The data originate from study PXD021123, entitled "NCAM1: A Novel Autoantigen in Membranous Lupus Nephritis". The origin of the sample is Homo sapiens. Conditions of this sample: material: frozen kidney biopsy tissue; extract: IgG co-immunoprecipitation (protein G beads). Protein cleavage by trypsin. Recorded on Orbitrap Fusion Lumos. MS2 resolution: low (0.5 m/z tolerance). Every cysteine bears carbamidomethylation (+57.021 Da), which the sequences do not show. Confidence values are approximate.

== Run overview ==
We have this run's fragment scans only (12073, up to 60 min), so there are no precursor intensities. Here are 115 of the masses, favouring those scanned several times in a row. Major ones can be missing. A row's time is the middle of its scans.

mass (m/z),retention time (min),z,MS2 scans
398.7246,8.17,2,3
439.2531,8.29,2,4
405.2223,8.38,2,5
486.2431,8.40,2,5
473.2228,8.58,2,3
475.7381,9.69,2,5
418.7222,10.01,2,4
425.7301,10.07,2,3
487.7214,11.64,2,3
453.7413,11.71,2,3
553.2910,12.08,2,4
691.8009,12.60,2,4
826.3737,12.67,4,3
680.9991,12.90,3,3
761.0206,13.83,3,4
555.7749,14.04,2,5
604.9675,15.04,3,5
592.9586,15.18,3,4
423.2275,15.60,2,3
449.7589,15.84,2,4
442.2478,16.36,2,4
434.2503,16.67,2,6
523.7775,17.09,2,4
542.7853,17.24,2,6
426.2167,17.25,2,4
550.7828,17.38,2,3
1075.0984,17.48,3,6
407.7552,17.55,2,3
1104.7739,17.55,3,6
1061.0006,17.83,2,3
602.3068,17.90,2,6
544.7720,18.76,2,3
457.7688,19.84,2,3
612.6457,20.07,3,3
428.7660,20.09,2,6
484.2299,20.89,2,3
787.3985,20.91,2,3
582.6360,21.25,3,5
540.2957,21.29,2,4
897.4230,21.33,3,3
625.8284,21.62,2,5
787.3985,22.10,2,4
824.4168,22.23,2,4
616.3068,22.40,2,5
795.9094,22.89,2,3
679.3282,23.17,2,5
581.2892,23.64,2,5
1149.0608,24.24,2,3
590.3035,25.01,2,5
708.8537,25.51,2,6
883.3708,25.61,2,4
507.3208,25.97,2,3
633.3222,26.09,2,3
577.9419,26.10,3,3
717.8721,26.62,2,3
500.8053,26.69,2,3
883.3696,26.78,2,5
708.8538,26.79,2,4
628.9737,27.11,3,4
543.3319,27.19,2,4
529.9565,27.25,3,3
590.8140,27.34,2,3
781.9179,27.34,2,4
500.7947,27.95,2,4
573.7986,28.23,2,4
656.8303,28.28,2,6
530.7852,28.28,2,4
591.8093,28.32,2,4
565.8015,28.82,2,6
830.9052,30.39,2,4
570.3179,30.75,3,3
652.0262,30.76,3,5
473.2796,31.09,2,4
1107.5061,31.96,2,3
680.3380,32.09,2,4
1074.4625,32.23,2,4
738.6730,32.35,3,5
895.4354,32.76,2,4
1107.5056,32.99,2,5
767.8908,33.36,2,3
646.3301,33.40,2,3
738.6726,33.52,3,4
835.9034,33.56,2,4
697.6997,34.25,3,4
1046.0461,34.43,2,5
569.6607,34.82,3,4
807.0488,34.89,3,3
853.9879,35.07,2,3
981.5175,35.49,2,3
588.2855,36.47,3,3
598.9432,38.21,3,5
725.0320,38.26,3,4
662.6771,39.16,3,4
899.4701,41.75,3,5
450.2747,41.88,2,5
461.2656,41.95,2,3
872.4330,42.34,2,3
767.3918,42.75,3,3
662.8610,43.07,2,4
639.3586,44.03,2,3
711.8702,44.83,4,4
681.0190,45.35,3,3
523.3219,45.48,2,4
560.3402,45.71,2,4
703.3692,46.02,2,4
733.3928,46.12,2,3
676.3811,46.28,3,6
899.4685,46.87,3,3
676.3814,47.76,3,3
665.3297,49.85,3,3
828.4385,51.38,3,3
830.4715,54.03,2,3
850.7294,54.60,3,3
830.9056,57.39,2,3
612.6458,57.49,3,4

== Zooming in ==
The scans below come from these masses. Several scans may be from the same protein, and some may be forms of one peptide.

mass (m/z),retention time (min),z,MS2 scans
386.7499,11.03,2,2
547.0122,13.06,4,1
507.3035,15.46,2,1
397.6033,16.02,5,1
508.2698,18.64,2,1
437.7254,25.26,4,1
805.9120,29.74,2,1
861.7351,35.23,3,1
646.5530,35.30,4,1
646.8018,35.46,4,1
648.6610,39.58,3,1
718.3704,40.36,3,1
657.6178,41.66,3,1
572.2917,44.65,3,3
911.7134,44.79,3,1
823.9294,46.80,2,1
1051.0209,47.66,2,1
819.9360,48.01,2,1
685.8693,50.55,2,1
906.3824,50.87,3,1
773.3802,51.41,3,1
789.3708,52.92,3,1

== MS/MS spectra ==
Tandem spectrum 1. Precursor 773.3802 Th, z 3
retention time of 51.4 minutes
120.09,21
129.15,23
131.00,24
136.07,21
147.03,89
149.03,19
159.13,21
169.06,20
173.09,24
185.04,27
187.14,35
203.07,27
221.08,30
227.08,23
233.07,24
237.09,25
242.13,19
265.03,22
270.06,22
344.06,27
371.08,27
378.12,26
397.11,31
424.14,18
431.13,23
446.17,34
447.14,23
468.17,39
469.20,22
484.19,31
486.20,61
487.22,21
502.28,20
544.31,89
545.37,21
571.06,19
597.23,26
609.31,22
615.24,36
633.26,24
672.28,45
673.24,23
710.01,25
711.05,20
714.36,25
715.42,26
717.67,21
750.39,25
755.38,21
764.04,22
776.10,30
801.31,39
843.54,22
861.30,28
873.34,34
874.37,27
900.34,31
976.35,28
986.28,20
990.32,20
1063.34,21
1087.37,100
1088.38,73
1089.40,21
Call: EMTASLPATTDLPEFFVASYK (secure, 99%)
Peak labels: 1087.37 [y9] | 147.03 [y1] | 544.31 [y9++] | 1088.38 [y9 13C] | 801.31 [b8] | 468.17 [y4] | 615.24 [b6-H2O] | 397.11 [y3] | 900.34 [y16++] | 861.30 [y7] | 344.06 [b3-H2O] | 714.36 [y6] | 233.07 [a2] | 633.26 [b6] | 431.13 [y7++] | 843.54 [y15++] | 120.09 [imm(F)] | 136.07 [imm(Y)] | 990.32 [y8] | 502.28 [b10++]

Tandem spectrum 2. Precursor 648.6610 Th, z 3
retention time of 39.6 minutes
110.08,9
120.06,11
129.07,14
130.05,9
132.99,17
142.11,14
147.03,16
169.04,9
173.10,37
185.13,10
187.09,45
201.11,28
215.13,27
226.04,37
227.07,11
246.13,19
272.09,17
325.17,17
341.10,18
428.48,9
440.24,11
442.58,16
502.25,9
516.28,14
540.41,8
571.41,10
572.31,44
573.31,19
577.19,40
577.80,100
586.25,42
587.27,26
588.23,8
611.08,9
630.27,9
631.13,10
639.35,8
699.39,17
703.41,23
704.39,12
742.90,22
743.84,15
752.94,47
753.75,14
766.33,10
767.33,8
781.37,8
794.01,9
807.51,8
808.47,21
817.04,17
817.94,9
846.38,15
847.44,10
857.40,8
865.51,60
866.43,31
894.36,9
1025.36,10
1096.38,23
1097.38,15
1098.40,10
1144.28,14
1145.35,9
Call: LTPQVFDCHFLPNEVK (secure, 99%)
Peak labels: 865.51 [y14++] | 752.94 [y12++] | 187.09 [a2] | 572.31 [y9++] | 586.25 [y5] | 577.19 [y14+++] | 215.13 [b2] | 703.41 [y11++] | 246.13 [y2] | 699.39 [y6] | 817.04 [y13++] | 147.03 [y1] | 846.38 [y7] | 129.07 [y1-H2O] | 120.06 [imm(F)] | 440.24 [b4] | 847.44 [y7 13C] | 110.08 [imm(H)] | 630.27 [y10++] | 611.08 [y15+++] | 807.51 [y13-H2O++]

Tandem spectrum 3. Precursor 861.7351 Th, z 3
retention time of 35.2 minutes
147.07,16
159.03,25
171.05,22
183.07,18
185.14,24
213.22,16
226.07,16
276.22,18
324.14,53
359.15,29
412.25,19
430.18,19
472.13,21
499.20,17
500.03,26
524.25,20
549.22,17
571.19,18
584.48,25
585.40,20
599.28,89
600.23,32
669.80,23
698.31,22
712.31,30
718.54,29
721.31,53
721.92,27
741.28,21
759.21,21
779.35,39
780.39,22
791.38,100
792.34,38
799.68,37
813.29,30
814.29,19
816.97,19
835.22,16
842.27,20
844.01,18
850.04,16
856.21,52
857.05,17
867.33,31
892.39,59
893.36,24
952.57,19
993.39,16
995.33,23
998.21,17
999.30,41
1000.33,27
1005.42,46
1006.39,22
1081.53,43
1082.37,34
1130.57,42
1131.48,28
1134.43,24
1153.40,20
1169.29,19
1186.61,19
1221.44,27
Call: WHSTACESFLQGAICHVPPETR (probable, 90%)
Peak labels: 599.28 [y5] | 324.14 [b2] | 1130.57 [y20++] | 799.68 [y21+++] | 600.23 [y5 13C] | 813.29 [y14++] | 159.03 [imm(W)] | 995.33 [y8] | 698.31 [y6] | 276.22 [y2] | 993.39 [b17++] | 835.22 [y7]

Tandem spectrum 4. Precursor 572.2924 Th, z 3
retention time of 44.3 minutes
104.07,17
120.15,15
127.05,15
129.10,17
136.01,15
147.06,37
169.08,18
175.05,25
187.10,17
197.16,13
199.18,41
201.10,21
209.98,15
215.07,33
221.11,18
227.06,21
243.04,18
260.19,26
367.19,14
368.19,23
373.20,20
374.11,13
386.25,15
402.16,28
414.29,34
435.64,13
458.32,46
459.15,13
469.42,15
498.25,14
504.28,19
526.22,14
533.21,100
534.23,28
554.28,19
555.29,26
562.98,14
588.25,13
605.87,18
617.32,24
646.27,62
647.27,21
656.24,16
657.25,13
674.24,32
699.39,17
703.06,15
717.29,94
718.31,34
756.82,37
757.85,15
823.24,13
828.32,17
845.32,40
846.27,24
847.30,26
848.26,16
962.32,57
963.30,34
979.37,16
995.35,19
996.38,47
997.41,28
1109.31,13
Call: EIMQN(deam)GPVQAIMQVR (probable, 95%)
Peak labels: 533.21 [y4] | 717.29 [y6] | 646.27 [y5] | 845.32 [y7] | 718.31 [y6 13C] | 215.07 [a2] | 674.24 [b6] | 402.16 [y3] | 534.23 [y4 13C] | 175.05 [y1] | 617.32 [b5] | 846.27 [y7 13C] | 647.27 [y5 13C] | 243.04 [b2] | 104.07 [imm(M)] | 656.24 [b6-H2O] | 386.25 [b7++] | 526.22 [b10-H2O++] | 435.64 [b8++]

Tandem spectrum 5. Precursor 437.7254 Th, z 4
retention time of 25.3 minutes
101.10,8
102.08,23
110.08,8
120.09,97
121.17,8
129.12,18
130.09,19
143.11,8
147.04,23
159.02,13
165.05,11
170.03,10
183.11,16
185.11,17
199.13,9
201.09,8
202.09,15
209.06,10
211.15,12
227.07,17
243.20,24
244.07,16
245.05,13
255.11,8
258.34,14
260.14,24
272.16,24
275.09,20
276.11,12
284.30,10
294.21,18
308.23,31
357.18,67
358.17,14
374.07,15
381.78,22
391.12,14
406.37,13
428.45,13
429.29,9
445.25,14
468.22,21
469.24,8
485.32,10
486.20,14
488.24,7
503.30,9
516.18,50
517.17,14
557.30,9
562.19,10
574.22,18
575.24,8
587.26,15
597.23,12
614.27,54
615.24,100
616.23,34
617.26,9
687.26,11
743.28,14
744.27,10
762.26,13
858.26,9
Call: HHGLAVFQDEGAEPLK (secure, 99%)
Peak labels: 615.24 [b6] | 120.09 [imm(F)] | 357.18 [y3] | 614.27 [y6] | 516.18 [b5] | 616.23 [b6 13C] | 308.23 [b6++] | 260.14 [y2] | 147.04 [y1] | 381.78 [b7++] | 468.22 [y4-H2O] | 275.09 [b2] | 587.26 [a6 or b11-H2O++] | 517.17 [b5 13C] | 358.17 [y3 13C] | 445.25 [b4] | 743.28 [y7] | 486.20 [y4] | 762.26 [b7] | 597.23 [b6-H2O or y6-NH3] | 557.30 [y5] | 503.30 [b9++] | 488.24 [a5]

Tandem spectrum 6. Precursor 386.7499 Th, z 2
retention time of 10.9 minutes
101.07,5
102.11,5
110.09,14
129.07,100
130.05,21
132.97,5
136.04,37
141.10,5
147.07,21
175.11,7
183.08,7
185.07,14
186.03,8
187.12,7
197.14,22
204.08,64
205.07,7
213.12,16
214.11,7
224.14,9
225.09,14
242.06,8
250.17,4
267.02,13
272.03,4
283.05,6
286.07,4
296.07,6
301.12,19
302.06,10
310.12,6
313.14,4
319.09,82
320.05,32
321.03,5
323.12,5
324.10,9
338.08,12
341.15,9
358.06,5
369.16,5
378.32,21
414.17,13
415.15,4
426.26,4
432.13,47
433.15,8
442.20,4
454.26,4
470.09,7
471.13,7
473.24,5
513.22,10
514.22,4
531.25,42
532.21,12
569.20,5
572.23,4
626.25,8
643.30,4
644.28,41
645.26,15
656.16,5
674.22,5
Call: KLVEVGK (favoured, 75%); or KLVPSTK (outside chance, 15%); or KILDVGK (outside chance, 5%)
Peak labels for the first candidate: 129.07 [y1-H2O] | 204.08 [y2] | 432.13 [y4] | 531.25 [y5] | 644.28 [y6] | 147.07 [y1] | 645.26 [y6 13C] | 225.09 [b2-NH3] | 414.17 [y4-H2O] | 532.21 [y5 13C] | 513.22 [y5-H2O] | 324.10 [b3-NH3] | 341.15 [b3] | 224.14 [b2-H2O] | 433.15 [y4 13C] | 242.06 [b2] | 101.07 [a1] | 313.14 [a3] | 442.20 [a4]

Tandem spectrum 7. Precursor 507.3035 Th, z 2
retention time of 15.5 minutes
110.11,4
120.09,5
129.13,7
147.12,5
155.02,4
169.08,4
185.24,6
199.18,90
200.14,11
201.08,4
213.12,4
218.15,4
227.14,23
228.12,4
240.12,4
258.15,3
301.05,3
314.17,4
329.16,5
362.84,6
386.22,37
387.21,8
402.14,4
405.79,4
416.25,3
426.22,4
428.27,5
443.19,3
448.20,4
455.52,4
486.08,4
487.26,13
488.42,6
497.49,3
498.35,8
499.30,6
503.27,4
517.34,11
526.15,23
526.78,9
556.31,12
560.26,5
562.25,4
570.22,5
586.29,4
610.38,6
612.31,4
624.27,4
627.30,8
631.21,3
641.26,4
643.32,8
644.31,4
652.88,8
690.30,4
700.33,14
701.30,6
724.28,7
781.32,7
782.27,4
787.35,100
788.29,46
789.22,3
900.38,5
Call: (ac)-ALSELALVR (favoured, 65%); or LIVQIDNAK (outside chance, 10%); or something unlisted (outside chance, 25%)
Peak labels for the first candidate: 787.35 [y7] | 199.18 [a2] | 788.29 [y7 13C] | 227.14 [b2] | 700.33 [y6] | 556.31 [b5] | 627.30 [b6] | 387.21 [y3] | 701.30 [y6 13C] | 314.17 [b3] | 443.19 [b4]

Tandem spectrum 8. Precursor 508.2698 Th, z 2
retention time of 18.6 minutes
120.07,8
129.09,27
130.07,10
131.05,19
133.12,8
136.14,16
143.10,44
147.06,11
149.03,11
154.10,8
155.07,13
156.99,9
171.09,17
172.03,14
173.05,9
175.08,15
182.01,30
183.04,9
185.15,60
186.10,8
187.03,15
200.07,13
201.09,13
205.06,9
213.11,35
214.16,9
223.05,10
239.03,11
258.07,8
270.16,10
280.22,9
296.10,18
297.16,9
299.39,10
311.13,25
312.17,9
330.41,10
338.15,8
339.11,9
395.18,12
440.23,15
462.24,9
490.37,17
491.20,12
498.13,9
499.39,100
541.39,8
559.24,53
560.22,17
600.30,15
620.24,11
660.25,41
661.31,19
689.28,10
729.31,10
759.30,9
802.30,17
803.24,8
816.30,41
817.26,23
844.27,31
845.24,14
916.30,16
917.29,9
Call: QAGVTPTWR (secure, 99%)
Peak labels: 499.39 [precursor-H2O++] | 559.24 [y4] | 660.25 [y5] | 816.30 [y7] | 182.01 [b2-H2O] | 817.26 [y7 13C] | 661.31 [y5 13C] | 560.22 [y4 13C] | 175.08 [y1] | 440.23 [b5-NH3] | 200.07 [b2] | 239.03 [b3-H2O] | 339.11 [b4-NH3] | 759.30 [y6] | 156.99 [y1-H2O] | 280.22 [y4++] | 462.24 [y3] | 338.15 [b4-H2O]

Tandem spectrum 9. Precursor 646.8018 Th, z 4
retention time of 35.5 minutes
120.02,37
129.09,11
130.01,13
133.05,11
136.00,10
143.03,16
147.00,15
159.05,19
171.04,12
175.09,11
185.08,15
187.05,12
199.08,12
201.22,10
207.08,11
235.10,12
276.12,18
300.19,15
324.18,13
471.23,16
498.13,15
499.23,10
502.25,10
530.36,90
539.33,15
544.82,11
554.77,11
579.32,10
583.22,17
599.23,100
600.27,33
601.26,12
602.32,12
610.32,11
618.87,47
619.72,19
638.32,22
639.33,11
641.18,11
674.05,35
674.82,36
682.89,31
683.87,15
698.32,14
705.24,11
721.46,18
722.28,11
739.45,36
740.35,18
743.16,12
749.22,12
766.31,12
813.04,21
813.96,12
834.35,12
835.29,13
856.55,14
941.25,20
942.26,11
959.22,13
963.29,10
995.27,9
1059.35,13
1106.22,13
Call: WHSTACESFLQGAICHVPPETR at M+1 (secure, 99%)
Peak labels: 599.23 [y5] | 618.87 [y11++] | 120.02 [imm(F)] | 739.45 [y13++] | 674.05 [b11++ or y12-H2O++] | 600.27 [y5 13C] | 682.89 [y12++] | 813.04 [y14++] | 941.25 [b8-H2O] | 159.05 [imm(W)] | 276.12 [y2] | 583.22 [b5] | 300.19 [y5++] | 856.55 [y15++] | 698.32 [y6] | 835.29 [y7] | 1106.22 [b9] | 324.18 [b2] | 959.22 [b8] | 743.16 [b6] | 175.09 [y1] | 942.26 [b8-H2O 13C] | 554.77 [y9++] | 502.25 [y4] | 995.27 [y8]

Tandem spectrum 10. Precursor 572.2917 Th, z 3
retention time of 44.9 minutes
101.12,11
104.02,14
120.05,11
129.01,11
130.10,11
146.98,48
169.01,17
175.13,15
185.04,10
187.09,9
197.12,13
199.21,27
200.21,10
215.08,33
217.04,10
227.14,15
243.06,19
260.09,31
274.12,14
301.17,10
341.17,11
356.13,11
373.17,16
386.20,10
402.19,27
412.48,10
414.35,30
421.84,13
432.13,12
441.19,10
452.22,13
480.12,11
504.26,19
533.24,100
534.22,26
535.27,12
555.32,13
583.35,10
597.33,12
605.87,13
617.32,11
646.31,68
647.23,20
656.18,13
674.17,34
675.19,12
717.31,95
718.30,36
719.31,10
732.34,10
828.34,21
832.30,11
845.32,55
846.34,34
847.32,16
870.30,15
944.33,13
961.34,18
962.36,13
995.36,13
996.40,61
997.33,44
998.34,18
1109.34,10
The same precursor as scan 4. The peaks in common include that scan's b6, b7++, y1, y3, y4, y5, y6 and y7.
Call: EIMQN(deam)GPVQAIMQVR (probable, 95%)
Peak labels: 533.24 [y4] | 717.31 [y6] | 646.31 [y5] | 845.32 [y7] | 718.30 [y6 13C] | 674.17 [b6] | 846.34 [y7 13C] | 215.08 [a2] | 402.19 [y3] | 534.22 [y4 13C] | 828.34 [y7-NH3] | 647.23 [y5 13C] | 243.06 [b2] | 175.13 [y1] | 870.30 [b8] | 104.02 [imm(M)] | 274.12 [y2] | 656.18 [b6-H2O] | 944.33 [y8] | 675.19 [b6 13C] | 356.13 [b3-H2O] | 617.32 [b5] | 386.20 [b7++]

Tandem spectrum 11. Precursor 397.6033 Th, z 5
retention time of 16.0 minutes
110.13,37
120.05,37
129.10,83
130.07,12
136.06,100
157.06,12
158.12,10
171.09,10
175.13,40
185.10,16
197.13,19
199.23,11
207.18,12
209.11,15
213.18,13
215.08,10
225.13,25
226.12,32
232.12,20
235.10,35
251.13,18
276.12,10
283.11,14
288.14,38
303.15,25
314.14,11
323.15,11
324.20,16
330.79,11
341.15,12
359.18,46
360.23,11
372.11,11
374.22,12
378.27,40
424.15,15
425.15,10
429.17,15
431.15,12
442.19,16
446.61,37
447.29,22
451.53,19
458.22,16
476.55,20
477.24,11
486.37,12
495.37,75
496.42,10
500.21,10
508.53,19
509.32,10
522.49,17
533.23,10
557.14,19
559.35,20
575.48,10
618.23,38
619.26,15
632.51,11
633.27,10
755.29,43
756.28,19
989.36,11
Call: KPDTDYFKPHHCVALR (secure, 99%)
Peak labels: 136.06 [imm(Y)] | 495.37 [y8++] | 359.18 [y3] | 755.29 [y6] | 378.27 [y6++] | 175.13 [y1] | 618.23 [y5] | 288.14 [y2] | 110.13 [imm(H)] | 120.05 [imm(F)] | 446.61 [y7++] | 226.12 [b2] | 559.35 [y9++] | 557.14 [b5] | 756.28 [y6 13C] | 458.22 [y4] | 442.19 [b4] | 619.26 [y5 13C] | 424.15 [b4-H2O] | 209.11 [b2-NH3] | 341.15 [b3] | 157.06 [y1-H2O] | 989.36 [y8] | 323.15 [b3-H2O] | 360.23 [y3 13C] | 330.79 [y8+++] | 171.09 [b3++]

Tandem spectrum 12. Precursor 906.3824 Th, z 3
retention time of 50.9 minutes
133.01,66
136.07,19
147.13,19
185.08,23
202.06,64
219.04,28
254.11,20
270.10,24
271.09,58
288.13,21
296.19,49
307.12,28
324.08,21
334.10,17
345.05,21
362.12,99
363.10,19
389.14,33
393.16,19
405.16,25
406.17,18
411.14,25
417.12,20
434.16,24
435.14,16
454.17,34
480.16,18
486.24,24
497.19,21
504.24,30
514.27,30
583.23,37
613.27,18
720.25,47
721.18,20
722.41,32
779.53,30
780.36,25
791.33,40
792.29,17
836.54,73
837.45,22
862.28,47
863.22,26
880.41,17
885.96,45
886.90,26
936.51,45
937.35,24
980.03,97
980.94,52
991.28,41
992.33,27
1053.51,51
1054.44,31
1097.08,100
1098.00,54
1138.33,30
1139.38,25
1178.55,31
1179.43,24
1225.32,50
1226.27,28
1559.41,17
Call: SNCYSFSTVLDSMSFEAAHEFCK (secure, 99%)
Peak labels: 1097.08 [y19++] | 362.12 [b3] | 980.03 [y17++] | 836.54 [y14++] | 202.06 [b2] | 1053.51 [y18++] | 1225.32 [y10] | 720.25 [y5] | 862.28 [y7] | 936.51 [y16++] | 885.96 [y15++] | 991.28 [y8] | 791.33 [y6] | 583.23 [y4] | 454.17 [y3] | 722.41 [y12++] | 1178.55 [y20++] | 1138.33 [y9] | 307.12 [y2] | 1226.27 [y10 13C] | 992.33 [y8 13C] | 863.22 [y7 13C] | 1139.38 [y9 13C] | 185.08 [b2-NH3] | 497.19 [a4] | 345.05 [b3-NH3] | 721.18 [y5 13C] | 147.13 [y1] | 363.10 [b3 13C] | 136.07 [imm(Y)] | 613.27 [y10++] | 334.10 [a3] | 792.29 [y6 13C]

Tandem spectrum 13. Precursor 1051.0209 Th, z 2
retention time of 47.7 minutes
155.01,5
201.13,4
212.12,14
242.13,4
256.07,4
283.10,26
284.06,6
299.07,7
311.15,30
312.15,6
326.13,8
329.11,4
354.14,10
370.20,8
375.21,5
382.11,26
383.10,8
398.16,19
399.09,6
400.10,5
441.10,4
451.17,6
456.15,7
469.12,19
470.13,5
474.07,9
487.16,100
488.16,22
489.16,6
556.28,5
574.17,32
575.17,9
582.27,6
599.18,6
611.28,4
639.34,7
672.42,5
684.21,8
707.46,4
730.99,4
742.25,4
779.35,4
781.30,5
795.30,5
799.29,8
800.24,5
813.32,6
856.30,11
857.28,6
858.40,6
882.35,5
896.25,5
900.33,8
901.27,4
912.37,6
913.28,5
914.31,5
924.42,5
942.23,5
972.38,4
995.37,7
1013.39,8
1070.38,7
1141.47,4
Call: VTASDPLDTLGSEGALSPGGVAS (probable, 90%)
Peak labels: 487.16 [y6] | 574.17 [y7] | 488.16 [y6 13C] | 469.12 [y6-H2O] | 575.17 [y7 13C] | 474.07 [b5] | 900.33 [b9] | 684.21 [b7] | 799.29 [b8] | 456.15 [b5-H2O] | 995.37 [b10-H2O] | 882.35 [b9-H2O] | 800.24 [b8 13C] | 781.30 [b8-H2O] | 201.13 [b2] | 901.27 [b9 13C]

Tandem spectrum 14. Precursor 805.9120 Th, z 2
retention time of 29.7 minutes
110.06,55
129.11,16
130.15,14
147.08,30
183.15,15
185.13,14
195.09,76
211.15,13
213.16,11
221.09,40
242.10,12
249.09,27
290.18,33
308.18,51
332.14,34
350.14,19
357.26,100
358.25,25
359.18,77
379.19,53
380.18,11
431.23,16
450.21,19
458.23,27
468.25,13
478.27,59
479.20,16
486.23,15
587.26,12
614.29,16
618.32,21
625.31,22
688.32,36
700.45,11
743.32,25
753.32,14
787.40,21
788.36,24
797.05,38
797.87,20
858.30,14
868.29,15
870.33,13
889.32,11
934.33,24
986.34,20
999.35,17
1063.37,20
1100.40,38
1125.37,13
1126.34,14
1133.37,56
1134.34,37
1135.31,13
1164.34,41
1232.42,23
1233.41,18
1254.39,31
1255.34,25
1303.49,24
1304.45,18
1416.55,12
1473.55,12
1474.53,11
Compared with scan 5, this peptide measures about 137.06 Da lighter. Shared peaks include that scan's y1, y3, y4, y6 and y7. Shifted by that mass: scan 5's b4 to 308.18 (b3 here), b5 to 379.19 (b4 here), b6 to 478.27 (b5 here), b7 to 625.31 (b6 here).
Call: HGLAVFQDEGAEPLK (secure, 99%)
Peak labels: 357.26 [y3] | 195.09 [b2] | 478.27 [b5] | 1133.37 [y10] | 379.19 [b4] | 308.18 [b3] | 797.05 [precursor-H2O++] | 1134.34 [y10 13C] | 290.18 [b3-H2O] | 147.08 [y1] | 358.25 [y3 13C] | 743.32 [y7] | 1303.49 [y12] | 625.31 [b6] | 986.34 [y9] | 450.21 [a5] | 1304.45 [y12 13C] | 614.29 [y6] | 479.20 [b5 13C] | 129.11 [y1-H2O] | 486.23 [y4] | 868.29 [b8] | 858.30 [y8] | 753.32 [b7] | 468.25 [y4-H2O] | 1125.37 [b11] | 242.10 [y2-H2O] | 380.18 [b4 13C]

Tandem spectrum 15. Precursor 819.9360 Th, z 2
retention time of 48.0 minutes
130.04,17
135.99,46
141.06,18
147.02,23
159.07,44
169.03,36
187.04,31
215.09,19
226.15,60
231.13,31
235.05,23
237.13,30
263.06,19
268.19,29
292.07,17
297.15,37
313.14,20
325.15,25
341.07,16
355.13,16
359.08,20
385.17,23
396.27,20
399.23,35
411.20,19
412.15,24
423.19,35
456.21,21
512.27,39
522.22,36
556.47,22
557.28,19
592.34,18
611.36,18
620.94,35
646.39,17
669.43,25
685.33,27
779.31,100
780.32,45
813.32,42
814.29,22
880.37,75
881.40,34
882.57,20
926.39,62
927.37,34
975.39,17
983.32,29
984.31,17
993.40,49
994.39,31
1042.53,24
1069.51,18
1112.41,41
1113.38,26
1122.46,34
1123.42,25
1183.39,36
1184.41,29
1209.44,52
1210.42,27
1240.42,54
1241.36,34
Call: VHWVYQLGEAGPAVL (secure, 99%)
Peak labels: 926.39 [b7] | 1240.42 [b11] | 135.99 [imm(Y)] | 159.07 [imm(W)] | 813.32 [b6] | 1112.41 [b9] | 1183.39 [b10] | 522.22 [b4] | 399.23 [y4] | 423.19 [b3] | 620.94 [b11++] | 927.37 [b7 13C] | 1241.36 [b11 13C] | 231.13 [y2] | 237.13 [b2] | 983.32 [b8] | 1184.41 [b10 13C] | 685.33 [b5] | 1113.38 [b9 13C] | 669.43 [b12++] | 814.29 [b6 13C] | 456.21 [y5] | 592.34 [b10++] | 984.31 [b8 13C]

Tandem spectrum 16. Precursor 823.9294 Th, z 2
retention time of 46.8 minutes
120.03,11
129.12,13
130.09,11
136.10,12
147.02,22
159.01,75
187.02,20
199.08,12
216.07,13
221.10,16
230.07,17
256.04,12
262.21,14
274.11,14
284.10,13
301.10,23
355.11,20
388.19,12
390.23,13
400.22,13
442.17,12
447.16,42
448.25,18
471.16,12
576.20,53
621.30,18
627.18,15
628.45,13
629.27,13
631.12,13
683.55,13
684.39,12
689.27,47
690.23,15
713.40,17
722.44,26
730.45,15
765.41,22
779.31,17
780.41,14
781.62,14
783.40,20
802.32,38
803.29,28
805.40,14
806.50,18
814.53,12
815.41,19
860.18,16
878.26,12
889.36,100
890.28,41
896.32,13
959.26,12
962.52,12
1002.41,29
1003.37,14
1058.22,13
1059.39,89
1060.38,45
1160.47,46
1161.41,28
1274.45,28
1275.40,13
Call: VSWNTGLSLLEGQSR (secure, 99%)
Peak labels: 889.36 [y8] | 1059.39 [y10] | 576.20 [y5] | 689.27 [y6] | 1160.47 [y11] | 1060.38 [y10 13C] | 447.16 [y4] | 890.28 [y8 13C] | 802.32 [y7] | 1002.41 [y9] | 1274.45 [y12] | 1161.41 [y11 13C] | 355.11 [b3-H2O] | 187.02 [b2] | 690.23 [y6 13C] | 627.18 [b6-H2O] | 1003.37 [y9 13C] | 1275.40 [y12 13C] | 390.23 [y3]

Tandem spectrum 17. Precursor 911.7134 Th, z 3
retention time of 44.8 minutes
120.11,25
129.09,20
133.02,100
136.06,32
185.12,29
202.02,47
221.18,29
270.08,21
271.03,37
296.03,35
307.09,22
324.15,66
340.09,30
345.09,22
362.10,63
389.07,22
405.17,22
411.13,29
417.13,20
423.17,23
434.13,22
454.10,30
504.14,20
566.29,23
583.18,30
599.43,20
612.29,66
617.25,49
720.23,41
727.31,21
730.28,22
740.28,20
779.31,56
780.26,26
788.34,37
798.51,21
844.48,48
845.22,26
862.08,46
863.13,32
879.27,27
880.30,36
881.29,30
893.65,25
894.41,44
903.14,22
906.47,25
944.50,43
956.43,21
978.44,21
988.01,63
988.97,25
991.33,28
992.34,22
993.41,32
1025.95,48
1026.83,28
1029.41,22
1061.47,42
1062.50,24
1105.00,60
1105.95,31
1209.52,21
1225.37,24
Compared with scan 12, the neutral mass is about 15.99 Da heavier. Recurring here: that scan's b2, b3, y2, y3, y4, y5, y8 and y10. Shifted by that mass, divided by the ion's charge: that scan's y12++ to 730.28, y14++ to 844.48, y15++ to 893.65, y16++ to 944.50, y17++ to 988.01.
Call: SNCYSFSTVLDSM(ox)SFEAAHEFCK (secure, 99%)
Peak labels: 612.29 [b5] | 362.10 [b3] | 988.01 [y17++] | 1105.00 [y19++] | 844.48 [y14++] | 202.02 [b2] | 944.50 [y16++] | 1061.47 [y18++] | 720.23 [y5] | 136.06 [imm(Y)] | 454.10 [y3] | 583.18 [y4] | 991.33 [y8] | 120.11 [imm(F)] | 893.65 [y15++] | 1225.37 [y10] | 1029.41 [b9-NH3] | 992.34 [y8 13C] | 307.09 [y2] | 345.09 [b3-NH3] | 730.28 [y12++] | 798.51 [b14++] | 129.09 [y1-H2O]

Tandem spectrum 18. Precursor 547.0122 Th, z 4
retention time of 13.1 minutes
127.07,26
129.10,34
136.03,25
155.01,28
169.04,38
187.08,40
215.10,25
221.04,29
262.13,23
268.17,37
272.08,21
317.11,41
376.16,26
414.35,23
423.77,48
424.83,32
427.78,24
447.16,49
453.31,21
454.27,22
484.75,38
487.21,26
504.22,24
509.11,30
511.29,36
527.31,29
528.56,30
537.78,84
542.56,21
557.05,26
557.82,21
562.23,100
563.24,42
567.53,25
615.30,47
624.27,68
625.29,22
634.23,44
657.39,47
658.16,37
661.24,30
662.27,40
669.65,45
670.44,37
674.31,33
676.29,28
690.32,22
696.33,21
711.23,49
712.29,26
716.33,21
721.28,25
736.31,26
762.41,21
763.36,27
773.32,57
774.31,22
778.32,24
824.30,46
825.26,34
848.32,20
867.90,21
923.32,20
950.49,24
Call: LTASEQAHPQEPAESAHEPR (favoured, 75%); or something unlisted (outside chance, 25%)
Peak labels: 562.23 [y10++ or y15+++] | 824.30 [b16++] | 634.23 [y17+++] | 187.08 [a2] | 268.17 [b3-H2O] | 674.31 [y12++] | 736.31 [b14-H2O++] | 215.10 [b2] | 778.32 [y14++] | 950.49 [y17++] | 696.33 [y6] | 272.08 [y2] | 542.56 [precursor-H2O++++]

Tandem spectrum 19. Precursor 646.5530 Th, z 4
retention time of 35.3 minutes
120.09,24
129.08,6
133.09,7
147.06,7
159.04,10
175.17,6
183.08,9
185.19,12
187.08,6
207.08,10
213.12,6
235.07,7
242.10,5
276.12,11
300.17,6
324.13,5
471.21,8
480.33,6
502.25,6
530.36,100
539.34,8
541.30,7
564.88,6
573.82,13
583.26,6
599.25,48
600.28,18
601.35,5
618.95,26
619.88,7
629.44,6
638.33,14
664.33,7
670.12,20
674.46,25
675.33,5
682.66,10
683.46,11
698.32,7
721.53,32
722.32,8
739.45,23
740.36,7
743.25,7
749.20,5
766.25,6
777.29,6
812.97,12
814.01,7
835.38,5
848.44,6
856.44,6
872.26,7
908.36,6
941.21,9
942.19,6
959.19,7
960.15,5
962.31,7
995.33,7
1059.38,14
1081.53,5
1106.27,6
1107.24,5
The same neutral mass as scan 3, in a different charge state and at about the same time. Shared peaks include that scan's b2, y2, y5, y6, y7, y8 and y14++.
Call: WHSTACESFLQGAICHVPPETR (secure, 99%)
Peak labels: 599.25 [y5] | 618.95 [y11++] | 674.46 [b11++] | 120.09 [imm(F)] | 739.45 [y13++] | 600.28 [y5 13C] | 812.97 [y14++] | 276.12 [y2] | 159.04 [imm(W)] | 682.66 [y12++] | 941.21 [b8-H2O] | 995.33 [y8] | 743.25 [b6] | 698.32 [y6] | 872.26 [b7] | 175.17 [y1] | 480.33 [b8++] | 856.44 [y15++] | 583.26 [b5] | 300.17 [y5++] | 942.19 [b8-H2O 13C] | 502.25 [y4] | 835.38 [y7] | 324.13 [b2]

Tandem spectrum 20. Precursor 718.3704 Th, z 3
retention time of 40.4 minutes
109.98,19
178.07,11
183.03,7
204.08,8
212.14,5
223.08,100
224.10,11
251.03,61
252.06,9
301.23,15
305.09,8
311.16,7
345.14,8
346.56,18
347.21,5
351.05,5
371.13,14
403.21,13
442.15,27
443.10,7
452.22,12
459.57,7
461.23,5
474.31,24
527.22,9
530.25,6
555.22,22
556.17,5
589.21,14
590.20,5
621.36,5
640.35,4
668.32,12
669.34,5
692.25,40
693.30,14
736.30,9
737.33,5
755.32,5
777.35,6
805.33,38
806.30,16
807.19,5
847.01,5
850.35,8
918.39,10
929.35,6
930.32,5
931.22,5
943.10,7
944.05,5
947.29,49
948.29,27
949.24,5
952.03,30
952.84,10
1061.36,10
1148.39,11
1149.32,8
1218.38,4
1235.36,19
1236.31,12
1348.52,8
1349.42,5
Call: HIPLCALLSSNPNFHFTGK (secure, 99%)
Peak labels: 223.08 [a2] | 251.03 [b2] | 947.29 [y8] | 692.25 [b6] | 805.33 [b7] | 952.03 [y17++] | 948.29 [y8 13C] | 474.31 [y8++] | 109.98 [imm(H)] | 1235.36 [y11] | 346.56 [b6++] | 806.30 [b7 13C] | 589.21 [y5] | 693.30 [b6 13C] | 403.21 [b7++] | 452.22 [y4] | 1236.31 [y11 13C] | 1148.39 [y10] | 1061.36 [y9] | 918.39 [b8] | 736.30 [y6] | 305.09 [y3] | 850.35 [y7] | 1348.52 [y12] | 204.08 [y2] | 1149.32 [y10 13C] | 459.57 [b8++] | 311.16 [b5++] | 929.35 [y8-H2O] | 777.35 [a7] | 847.01 [y15++] | 737.33 [y6 13C] | 1349.42 [y12 13C] | 461.23 [b4] | 621.36 [b5] | 590.20 [y5 13C]

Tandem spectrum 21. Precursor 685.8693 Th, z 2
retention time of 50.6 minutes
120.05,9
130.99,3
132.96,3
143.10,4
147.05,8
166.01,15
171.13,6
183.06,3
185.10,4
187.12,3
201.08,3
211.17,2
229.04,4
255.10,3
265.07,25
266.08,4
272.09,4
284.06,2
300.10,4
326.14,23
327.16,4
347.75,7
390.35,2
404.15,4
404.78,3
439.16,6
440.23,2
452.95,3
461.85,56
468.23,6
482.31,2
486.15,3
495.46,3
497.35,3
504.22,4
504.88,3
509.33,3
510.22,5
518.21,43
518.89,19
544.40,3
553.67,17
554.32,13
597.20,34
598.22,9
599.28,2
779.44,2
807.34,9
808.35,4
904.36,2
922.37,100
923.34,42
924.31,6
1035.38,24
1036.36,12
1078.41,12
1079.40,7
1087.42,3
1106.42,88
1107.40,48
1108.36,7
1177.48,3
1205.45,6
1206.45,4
Call: DRPVEPLDLAVF (secure, 99%)
Peak labels: 922.37 [b8] | 1106.42 [b10] | 461.85 [b8++] | 1107.40 [b10 13C] | 518.21 [b9++] | 923.34 [b8 13C] | 597.20 [b5] | 265.07 [y2] | 1035.38 [b9] | 553.67 [b10++] | 166.01 [y1] | 1036.36 [b9 13C] | 1078.41 [a10] | 120.05 [imm(F)] | 807.34 [b7] | 598.22 [b5 13C] | 1205.45 [b11] | 468.23 [b4] | 272.09 [b2] | 1206.45 [b11 13C] | 808.35 [b7 13C] | 255.10 [b2-NH3] | 904.36 [b8-H2O] | 779.44 [a7]

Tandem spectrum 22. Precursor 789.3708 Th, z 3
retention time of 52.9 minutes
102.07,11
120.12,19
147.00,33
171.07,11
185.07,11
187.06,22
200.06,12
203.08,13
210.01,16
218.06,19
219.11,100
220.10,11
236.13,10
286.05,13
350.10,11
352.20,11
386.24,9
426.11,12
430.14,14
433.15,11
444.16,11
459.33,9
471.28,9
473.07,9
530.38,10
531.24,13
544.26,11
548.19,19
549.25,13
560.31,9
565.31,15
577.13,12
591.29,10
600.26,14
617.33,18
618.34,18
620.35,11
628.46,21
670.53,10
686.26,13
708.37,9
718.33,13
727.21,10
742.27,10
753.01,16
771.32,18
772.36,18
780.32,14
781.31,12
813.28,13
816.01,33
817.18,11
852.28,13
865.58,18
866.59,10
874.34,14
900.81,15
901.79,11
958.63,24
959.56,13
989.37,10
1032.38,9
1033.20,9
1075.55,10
Call: ESSFDAVFLDPFDNCGLIVAK with a sodium ion in place of a proton (+21.982 Da); the site is not settled (probable, 90%)
Peak labels: 816.01 [y14++] | 147.00 [y1] | 958.63 [y17++] | 218.06 [y2] | 617.33 [y11++] | 865.58 [y15++] | 900.81 [y16++] | 430.14 [y4] | 874.34 [y8] | 600.26 [y6] | 200.06 [y2-H2O] | 989.37 [y9] | 1075.55 [y19++] | 742.27 [y13++ or y7-H2O] | 1032.38 [y18++]

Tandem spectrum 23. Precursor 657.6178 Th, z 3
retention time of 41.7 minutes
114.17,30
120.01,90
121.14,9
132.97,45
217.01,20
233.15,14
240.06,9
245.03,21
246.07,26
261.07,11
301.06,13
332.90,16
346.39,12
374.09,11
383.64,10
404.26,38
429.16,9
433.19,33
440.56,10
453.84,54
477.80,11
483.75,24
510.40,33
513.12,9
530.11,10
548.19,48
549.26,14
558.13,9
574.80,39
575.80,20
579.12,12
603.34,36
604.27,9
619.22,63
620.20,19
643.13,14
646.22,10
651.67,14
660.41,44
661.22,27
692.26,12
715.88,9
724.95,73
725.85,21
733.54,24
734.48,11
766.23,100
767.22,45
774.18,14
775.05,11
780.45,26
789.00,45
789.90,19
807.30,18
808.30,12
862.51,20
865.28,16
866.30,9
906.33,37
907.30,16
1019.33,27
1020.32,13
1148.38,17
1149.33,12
Call: DEESSLLGDCVFADSNGR (secure, 99%)
Peak labels: 766.23 [y7] | 120.01 [imm(F)] | 619.22 [y6] | 548.19 [y5 or b5] | 767.22 [y7 13C] | 603.34 [b11++] | 433.19 [y4] | 245.03 [b2] | 217.01 [a2] | 620.20 [y6 13C] | 865.28 [y8] | 643.13 [b6-H2O] | 774.18 [b7] | 651.67 [precursor-H2O+++] | 374.09 [b3] | 530.11 [b5-H2O or y5-H2O] | 383.64 [y7++] | 866.30 [y8 13C] | 513.12 [y9++]

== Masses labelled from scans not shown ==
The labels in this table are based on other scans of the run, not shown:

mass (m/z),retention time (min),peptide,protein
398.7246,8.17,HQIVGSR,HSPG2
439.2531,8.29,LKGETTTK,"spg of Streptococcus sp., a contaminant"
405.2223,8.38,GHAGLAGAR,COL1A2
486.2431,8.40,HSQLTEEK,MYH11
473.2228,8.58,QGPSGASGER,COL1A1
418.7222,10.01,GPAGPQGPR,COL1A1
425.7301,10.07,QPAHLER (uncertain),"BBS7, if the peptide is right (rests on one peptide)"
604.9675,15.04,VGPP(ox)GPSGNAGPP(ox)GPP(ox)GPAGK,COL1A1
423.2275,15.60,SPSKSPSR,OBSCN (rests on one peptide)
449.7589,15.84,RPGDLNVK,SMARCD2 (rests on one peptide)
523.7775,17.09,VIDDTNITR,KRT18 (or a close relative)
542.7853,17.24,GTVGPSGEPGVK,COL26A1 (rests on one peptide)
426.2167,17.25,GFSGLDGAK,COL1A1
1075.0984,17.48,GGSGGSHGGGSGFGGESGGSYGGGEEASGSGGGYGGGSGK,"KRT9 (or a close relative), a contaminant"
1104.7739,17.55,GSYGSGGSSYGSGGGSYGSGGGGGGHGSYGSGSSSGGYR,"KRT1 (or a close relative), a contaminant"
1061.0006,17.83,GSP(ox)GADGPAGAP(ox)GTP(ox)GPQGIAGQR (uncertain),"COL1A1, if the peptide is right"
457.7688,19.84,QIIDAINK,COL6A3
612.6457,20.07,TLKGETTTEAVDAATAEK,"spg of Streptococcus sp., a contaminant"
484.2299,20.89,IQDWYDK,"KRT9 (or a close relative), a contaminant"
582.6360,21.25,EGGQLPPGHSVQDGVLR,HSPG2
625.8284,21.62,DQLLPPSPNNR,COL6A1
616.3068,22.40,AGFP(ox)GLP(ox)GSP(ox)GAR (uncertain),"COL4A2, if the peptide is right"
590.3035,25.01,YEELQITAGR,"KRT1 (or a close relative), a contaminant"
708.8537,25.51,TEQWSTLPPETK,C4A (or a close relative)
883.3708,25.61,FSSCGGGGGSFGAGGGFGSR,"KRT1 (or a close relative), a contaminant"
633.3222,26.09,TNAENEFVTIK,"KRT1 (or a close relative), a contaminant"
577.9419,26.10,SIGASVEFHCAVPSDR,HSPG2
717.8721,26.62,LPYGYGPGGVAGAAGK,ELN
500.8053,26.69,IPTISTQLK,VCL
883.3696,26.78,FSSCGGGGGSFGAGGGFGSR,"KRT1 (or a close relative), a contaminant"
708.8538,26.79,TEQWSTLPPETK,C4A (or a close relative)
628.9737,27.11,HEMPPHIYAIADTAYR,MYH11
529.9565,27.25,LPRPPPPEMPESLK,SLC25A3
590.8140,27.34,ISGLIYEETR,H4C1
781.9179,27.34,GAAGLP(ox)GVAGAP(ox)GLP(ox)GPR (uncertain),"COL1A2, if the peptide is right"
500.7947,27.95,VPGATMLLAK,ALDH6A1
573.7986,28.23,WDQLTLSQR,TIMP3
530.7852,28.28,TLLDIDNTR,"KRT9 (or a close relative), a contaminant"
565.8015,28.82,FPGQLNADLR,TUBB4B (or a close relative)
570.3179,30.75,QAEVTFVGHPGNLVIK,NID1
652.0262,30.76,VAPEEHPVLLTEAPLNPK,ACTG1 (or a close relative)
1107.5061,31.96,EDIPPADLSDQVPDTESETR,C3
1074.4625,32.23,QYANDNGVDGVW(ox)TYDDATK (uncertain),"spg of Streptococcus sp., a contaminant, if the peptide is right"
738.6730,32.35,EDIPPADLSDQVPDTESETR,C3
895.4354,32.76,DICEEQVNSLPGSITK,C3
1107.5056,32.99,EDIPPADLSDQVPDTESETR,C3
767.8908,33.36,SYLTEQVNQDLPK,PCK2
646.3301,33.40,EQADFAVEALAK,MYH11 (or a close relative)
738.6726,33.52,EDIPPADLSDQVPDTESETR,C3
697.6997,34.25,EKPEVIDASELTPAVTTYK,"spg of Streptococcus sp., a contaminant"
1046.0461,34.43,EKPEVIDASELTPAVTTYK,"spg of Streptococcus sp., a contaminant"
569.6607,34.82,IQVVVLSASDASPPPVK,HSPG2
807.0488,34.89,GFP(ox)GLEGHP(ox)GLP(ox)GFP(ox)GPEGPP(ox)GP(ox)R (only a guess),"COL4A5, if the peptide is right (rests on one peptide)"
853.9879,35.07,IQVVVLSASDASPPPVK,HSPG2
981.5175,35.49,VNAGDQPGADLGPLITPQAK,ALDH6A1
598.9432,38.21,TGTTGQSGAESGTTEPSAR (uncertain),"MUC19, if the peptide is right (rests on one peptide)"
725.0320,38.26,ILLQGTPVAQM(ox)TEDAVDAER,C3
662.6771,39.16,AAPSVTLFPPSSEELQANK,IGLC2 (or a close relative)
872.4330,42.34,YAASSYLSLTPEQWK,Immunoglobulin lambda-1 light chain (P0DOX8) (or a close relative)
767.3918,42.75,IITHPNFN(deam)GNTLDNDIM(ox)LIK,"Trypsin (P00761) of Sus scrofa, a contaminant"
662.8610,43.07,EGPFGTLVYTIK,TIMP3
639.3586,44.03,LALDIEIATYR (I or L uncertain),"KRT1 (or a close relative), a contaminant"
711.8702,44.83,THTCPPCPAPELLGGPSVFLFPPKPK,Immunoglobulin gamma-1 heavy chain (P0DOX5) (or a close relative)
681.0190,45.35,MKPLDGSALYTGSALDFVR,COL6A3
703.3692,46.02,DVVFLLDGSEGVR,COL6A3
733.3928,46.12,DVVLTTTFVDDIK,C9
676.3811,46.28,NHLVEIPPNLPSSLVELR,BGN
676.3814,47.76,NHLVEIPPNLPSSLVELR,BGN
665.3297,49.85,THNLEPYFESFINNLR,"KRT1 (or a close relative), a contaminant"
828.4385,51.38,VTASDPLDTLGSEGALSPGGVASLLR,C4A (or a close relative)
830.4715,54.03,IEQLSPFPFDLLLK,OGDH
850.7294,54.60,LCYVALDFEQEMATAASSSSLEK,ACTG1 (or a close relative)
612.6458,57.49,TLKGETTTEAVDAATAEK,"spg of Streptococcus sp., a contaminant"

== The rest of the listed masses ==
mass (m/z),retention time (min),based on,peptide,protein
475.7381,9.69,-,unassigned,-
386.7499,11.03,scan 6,KLVEVGK (uncertain),"PRSS46P, if the peptide is right"
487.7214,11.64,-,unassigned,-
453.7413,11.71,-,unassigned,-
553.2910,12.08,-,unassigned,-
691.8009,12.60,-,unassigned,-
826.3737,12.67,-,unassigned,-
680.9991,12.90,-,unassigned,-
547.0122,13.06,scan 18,LTASEQAHPQEPAESAHEPR (uncertain),-
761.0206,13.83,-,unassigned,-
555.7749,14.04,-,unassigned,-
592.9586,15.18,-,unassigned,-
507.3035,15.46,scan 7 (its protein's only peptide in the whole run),(ac)-ALSELALVR (uncertain),"SLC18A2, if the peptide is right (rests on one peptide)"
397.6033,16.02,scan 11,KPDTDYFKPHHCVALR,PLA2R1
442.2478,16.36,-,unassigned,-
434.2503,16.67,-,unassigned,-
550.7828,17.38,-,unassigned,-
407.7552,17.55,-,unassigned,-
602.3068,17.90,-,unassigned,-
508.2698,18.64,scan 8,QAGVTPTWR,KCP
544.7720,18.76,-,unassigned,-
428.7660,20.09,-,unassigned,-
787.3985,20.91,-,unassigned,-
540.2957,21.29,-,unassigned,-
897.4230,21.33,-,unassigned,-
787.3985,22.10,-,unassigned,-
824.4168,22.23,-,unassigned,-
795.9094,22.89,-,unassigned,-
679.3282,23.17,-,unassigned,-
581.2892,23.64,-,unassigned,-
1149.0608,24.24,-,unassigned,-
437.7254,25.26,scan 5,HHGLAVFQDEGAEPLK,C4A (or a close relative)
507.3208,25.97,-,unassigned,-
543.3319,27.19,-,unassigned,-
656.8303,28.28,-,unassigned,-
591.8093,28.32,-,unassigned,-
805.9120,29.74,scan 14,HGLAVFQDEGAEPLK,C4A (or a close relative)
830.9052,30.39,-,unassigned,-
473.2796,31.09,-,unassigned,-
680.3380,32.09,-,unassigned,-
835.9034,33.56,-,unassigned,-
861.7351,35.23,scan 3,WHSTACESFLQGAICHVPPETR,PLA2R1
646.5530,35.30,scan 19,WHSTACESFLQGAICHVPPETR,PLA2R1
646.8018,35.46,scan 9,WHSTACESFLQGAICHVPPETR at M+1,PLA2R1
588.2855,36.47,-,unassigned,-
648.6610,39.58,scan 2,LTPQVFDCHFLPNEVK,FREM1
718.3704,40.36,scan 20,HIPLCALLSSNPNFHFTGK,PLA2R1
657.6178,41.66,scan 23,DEESSLLGDCVFADSNGR,PLA2R1
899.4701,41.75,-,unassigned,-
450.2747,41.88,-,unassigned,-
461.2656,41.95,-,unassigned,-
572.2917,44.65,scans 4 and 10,EIMQN(deam)GPVQAIMQVR,TINAG
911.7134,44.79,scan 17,SNCYSFSTVLDSM(ox)SFEAAHEFCK,PLA2R1
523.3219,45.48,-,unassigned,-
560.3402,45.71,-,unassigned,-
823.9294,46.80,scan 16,VSWNTGLSLLEGQSR,FREM1
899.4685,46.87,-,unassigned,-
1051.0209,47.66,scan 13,VTASDPLDTLGSEGALSPGGVAS,C4A (or a close relative)
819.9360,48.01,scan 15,VHWVYQLGEAGPAVL,LAMA5
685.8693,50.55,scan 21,DRPVEPLDLAVF,UGT1A9 (or a close relative)
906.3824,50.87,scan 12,SNCYSFSTVLDSMSFEAAHEFCK,PLA2R1
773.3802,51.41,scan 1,EMTASLPATTDLPEFFVASYK,TINAG
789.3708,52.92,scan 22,ESSFDAVFLDPFDNCGLIVAK with a sodium ion in place of a proton (+21.982 Da) (unlocalised),UGT1A9
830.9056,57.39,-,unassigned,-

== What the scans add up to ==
- Scans 1, 4 and 10: 2 peptides of Tubulointerstitial nephritis antigen (TINAG, Q9UJW2). These scans cover residues 206-226 and 367-381 of its 476 residues.
- Scans 2 and 16: 2 peptides of FRAS1-related extracellular matrix protein 1 (FREM1, Q5H8C1). These scans cover residues 75-90 and 416-430 of its 2179 residues.
- Scans 3, 9, 11, 12, 17, 19, 20 and 23: 5 peptides of Secretory phospholipase A2 receptor (PLA2R1, Q13018). These scans cover residues 1063-1081, 1200-1239, 1259-1281 and 1343-1358 of its 1463 residues.
- Scans 5, 13 and 14: 3 peptides of Complement C4-A (C4A, P0C0L4). These scans cover residues 980-1002 and 1150-1165 of its 1744 residues. Each could also come from a close relative.
- Scans 21 and 22: 2 peptides of UDP-glucuronosyltransferase 1A9 (UGT1A9, O60656). These scans cover residues 139-159 and 446-457 of its 530 residues. 1 of the peptides could also come from a close relative.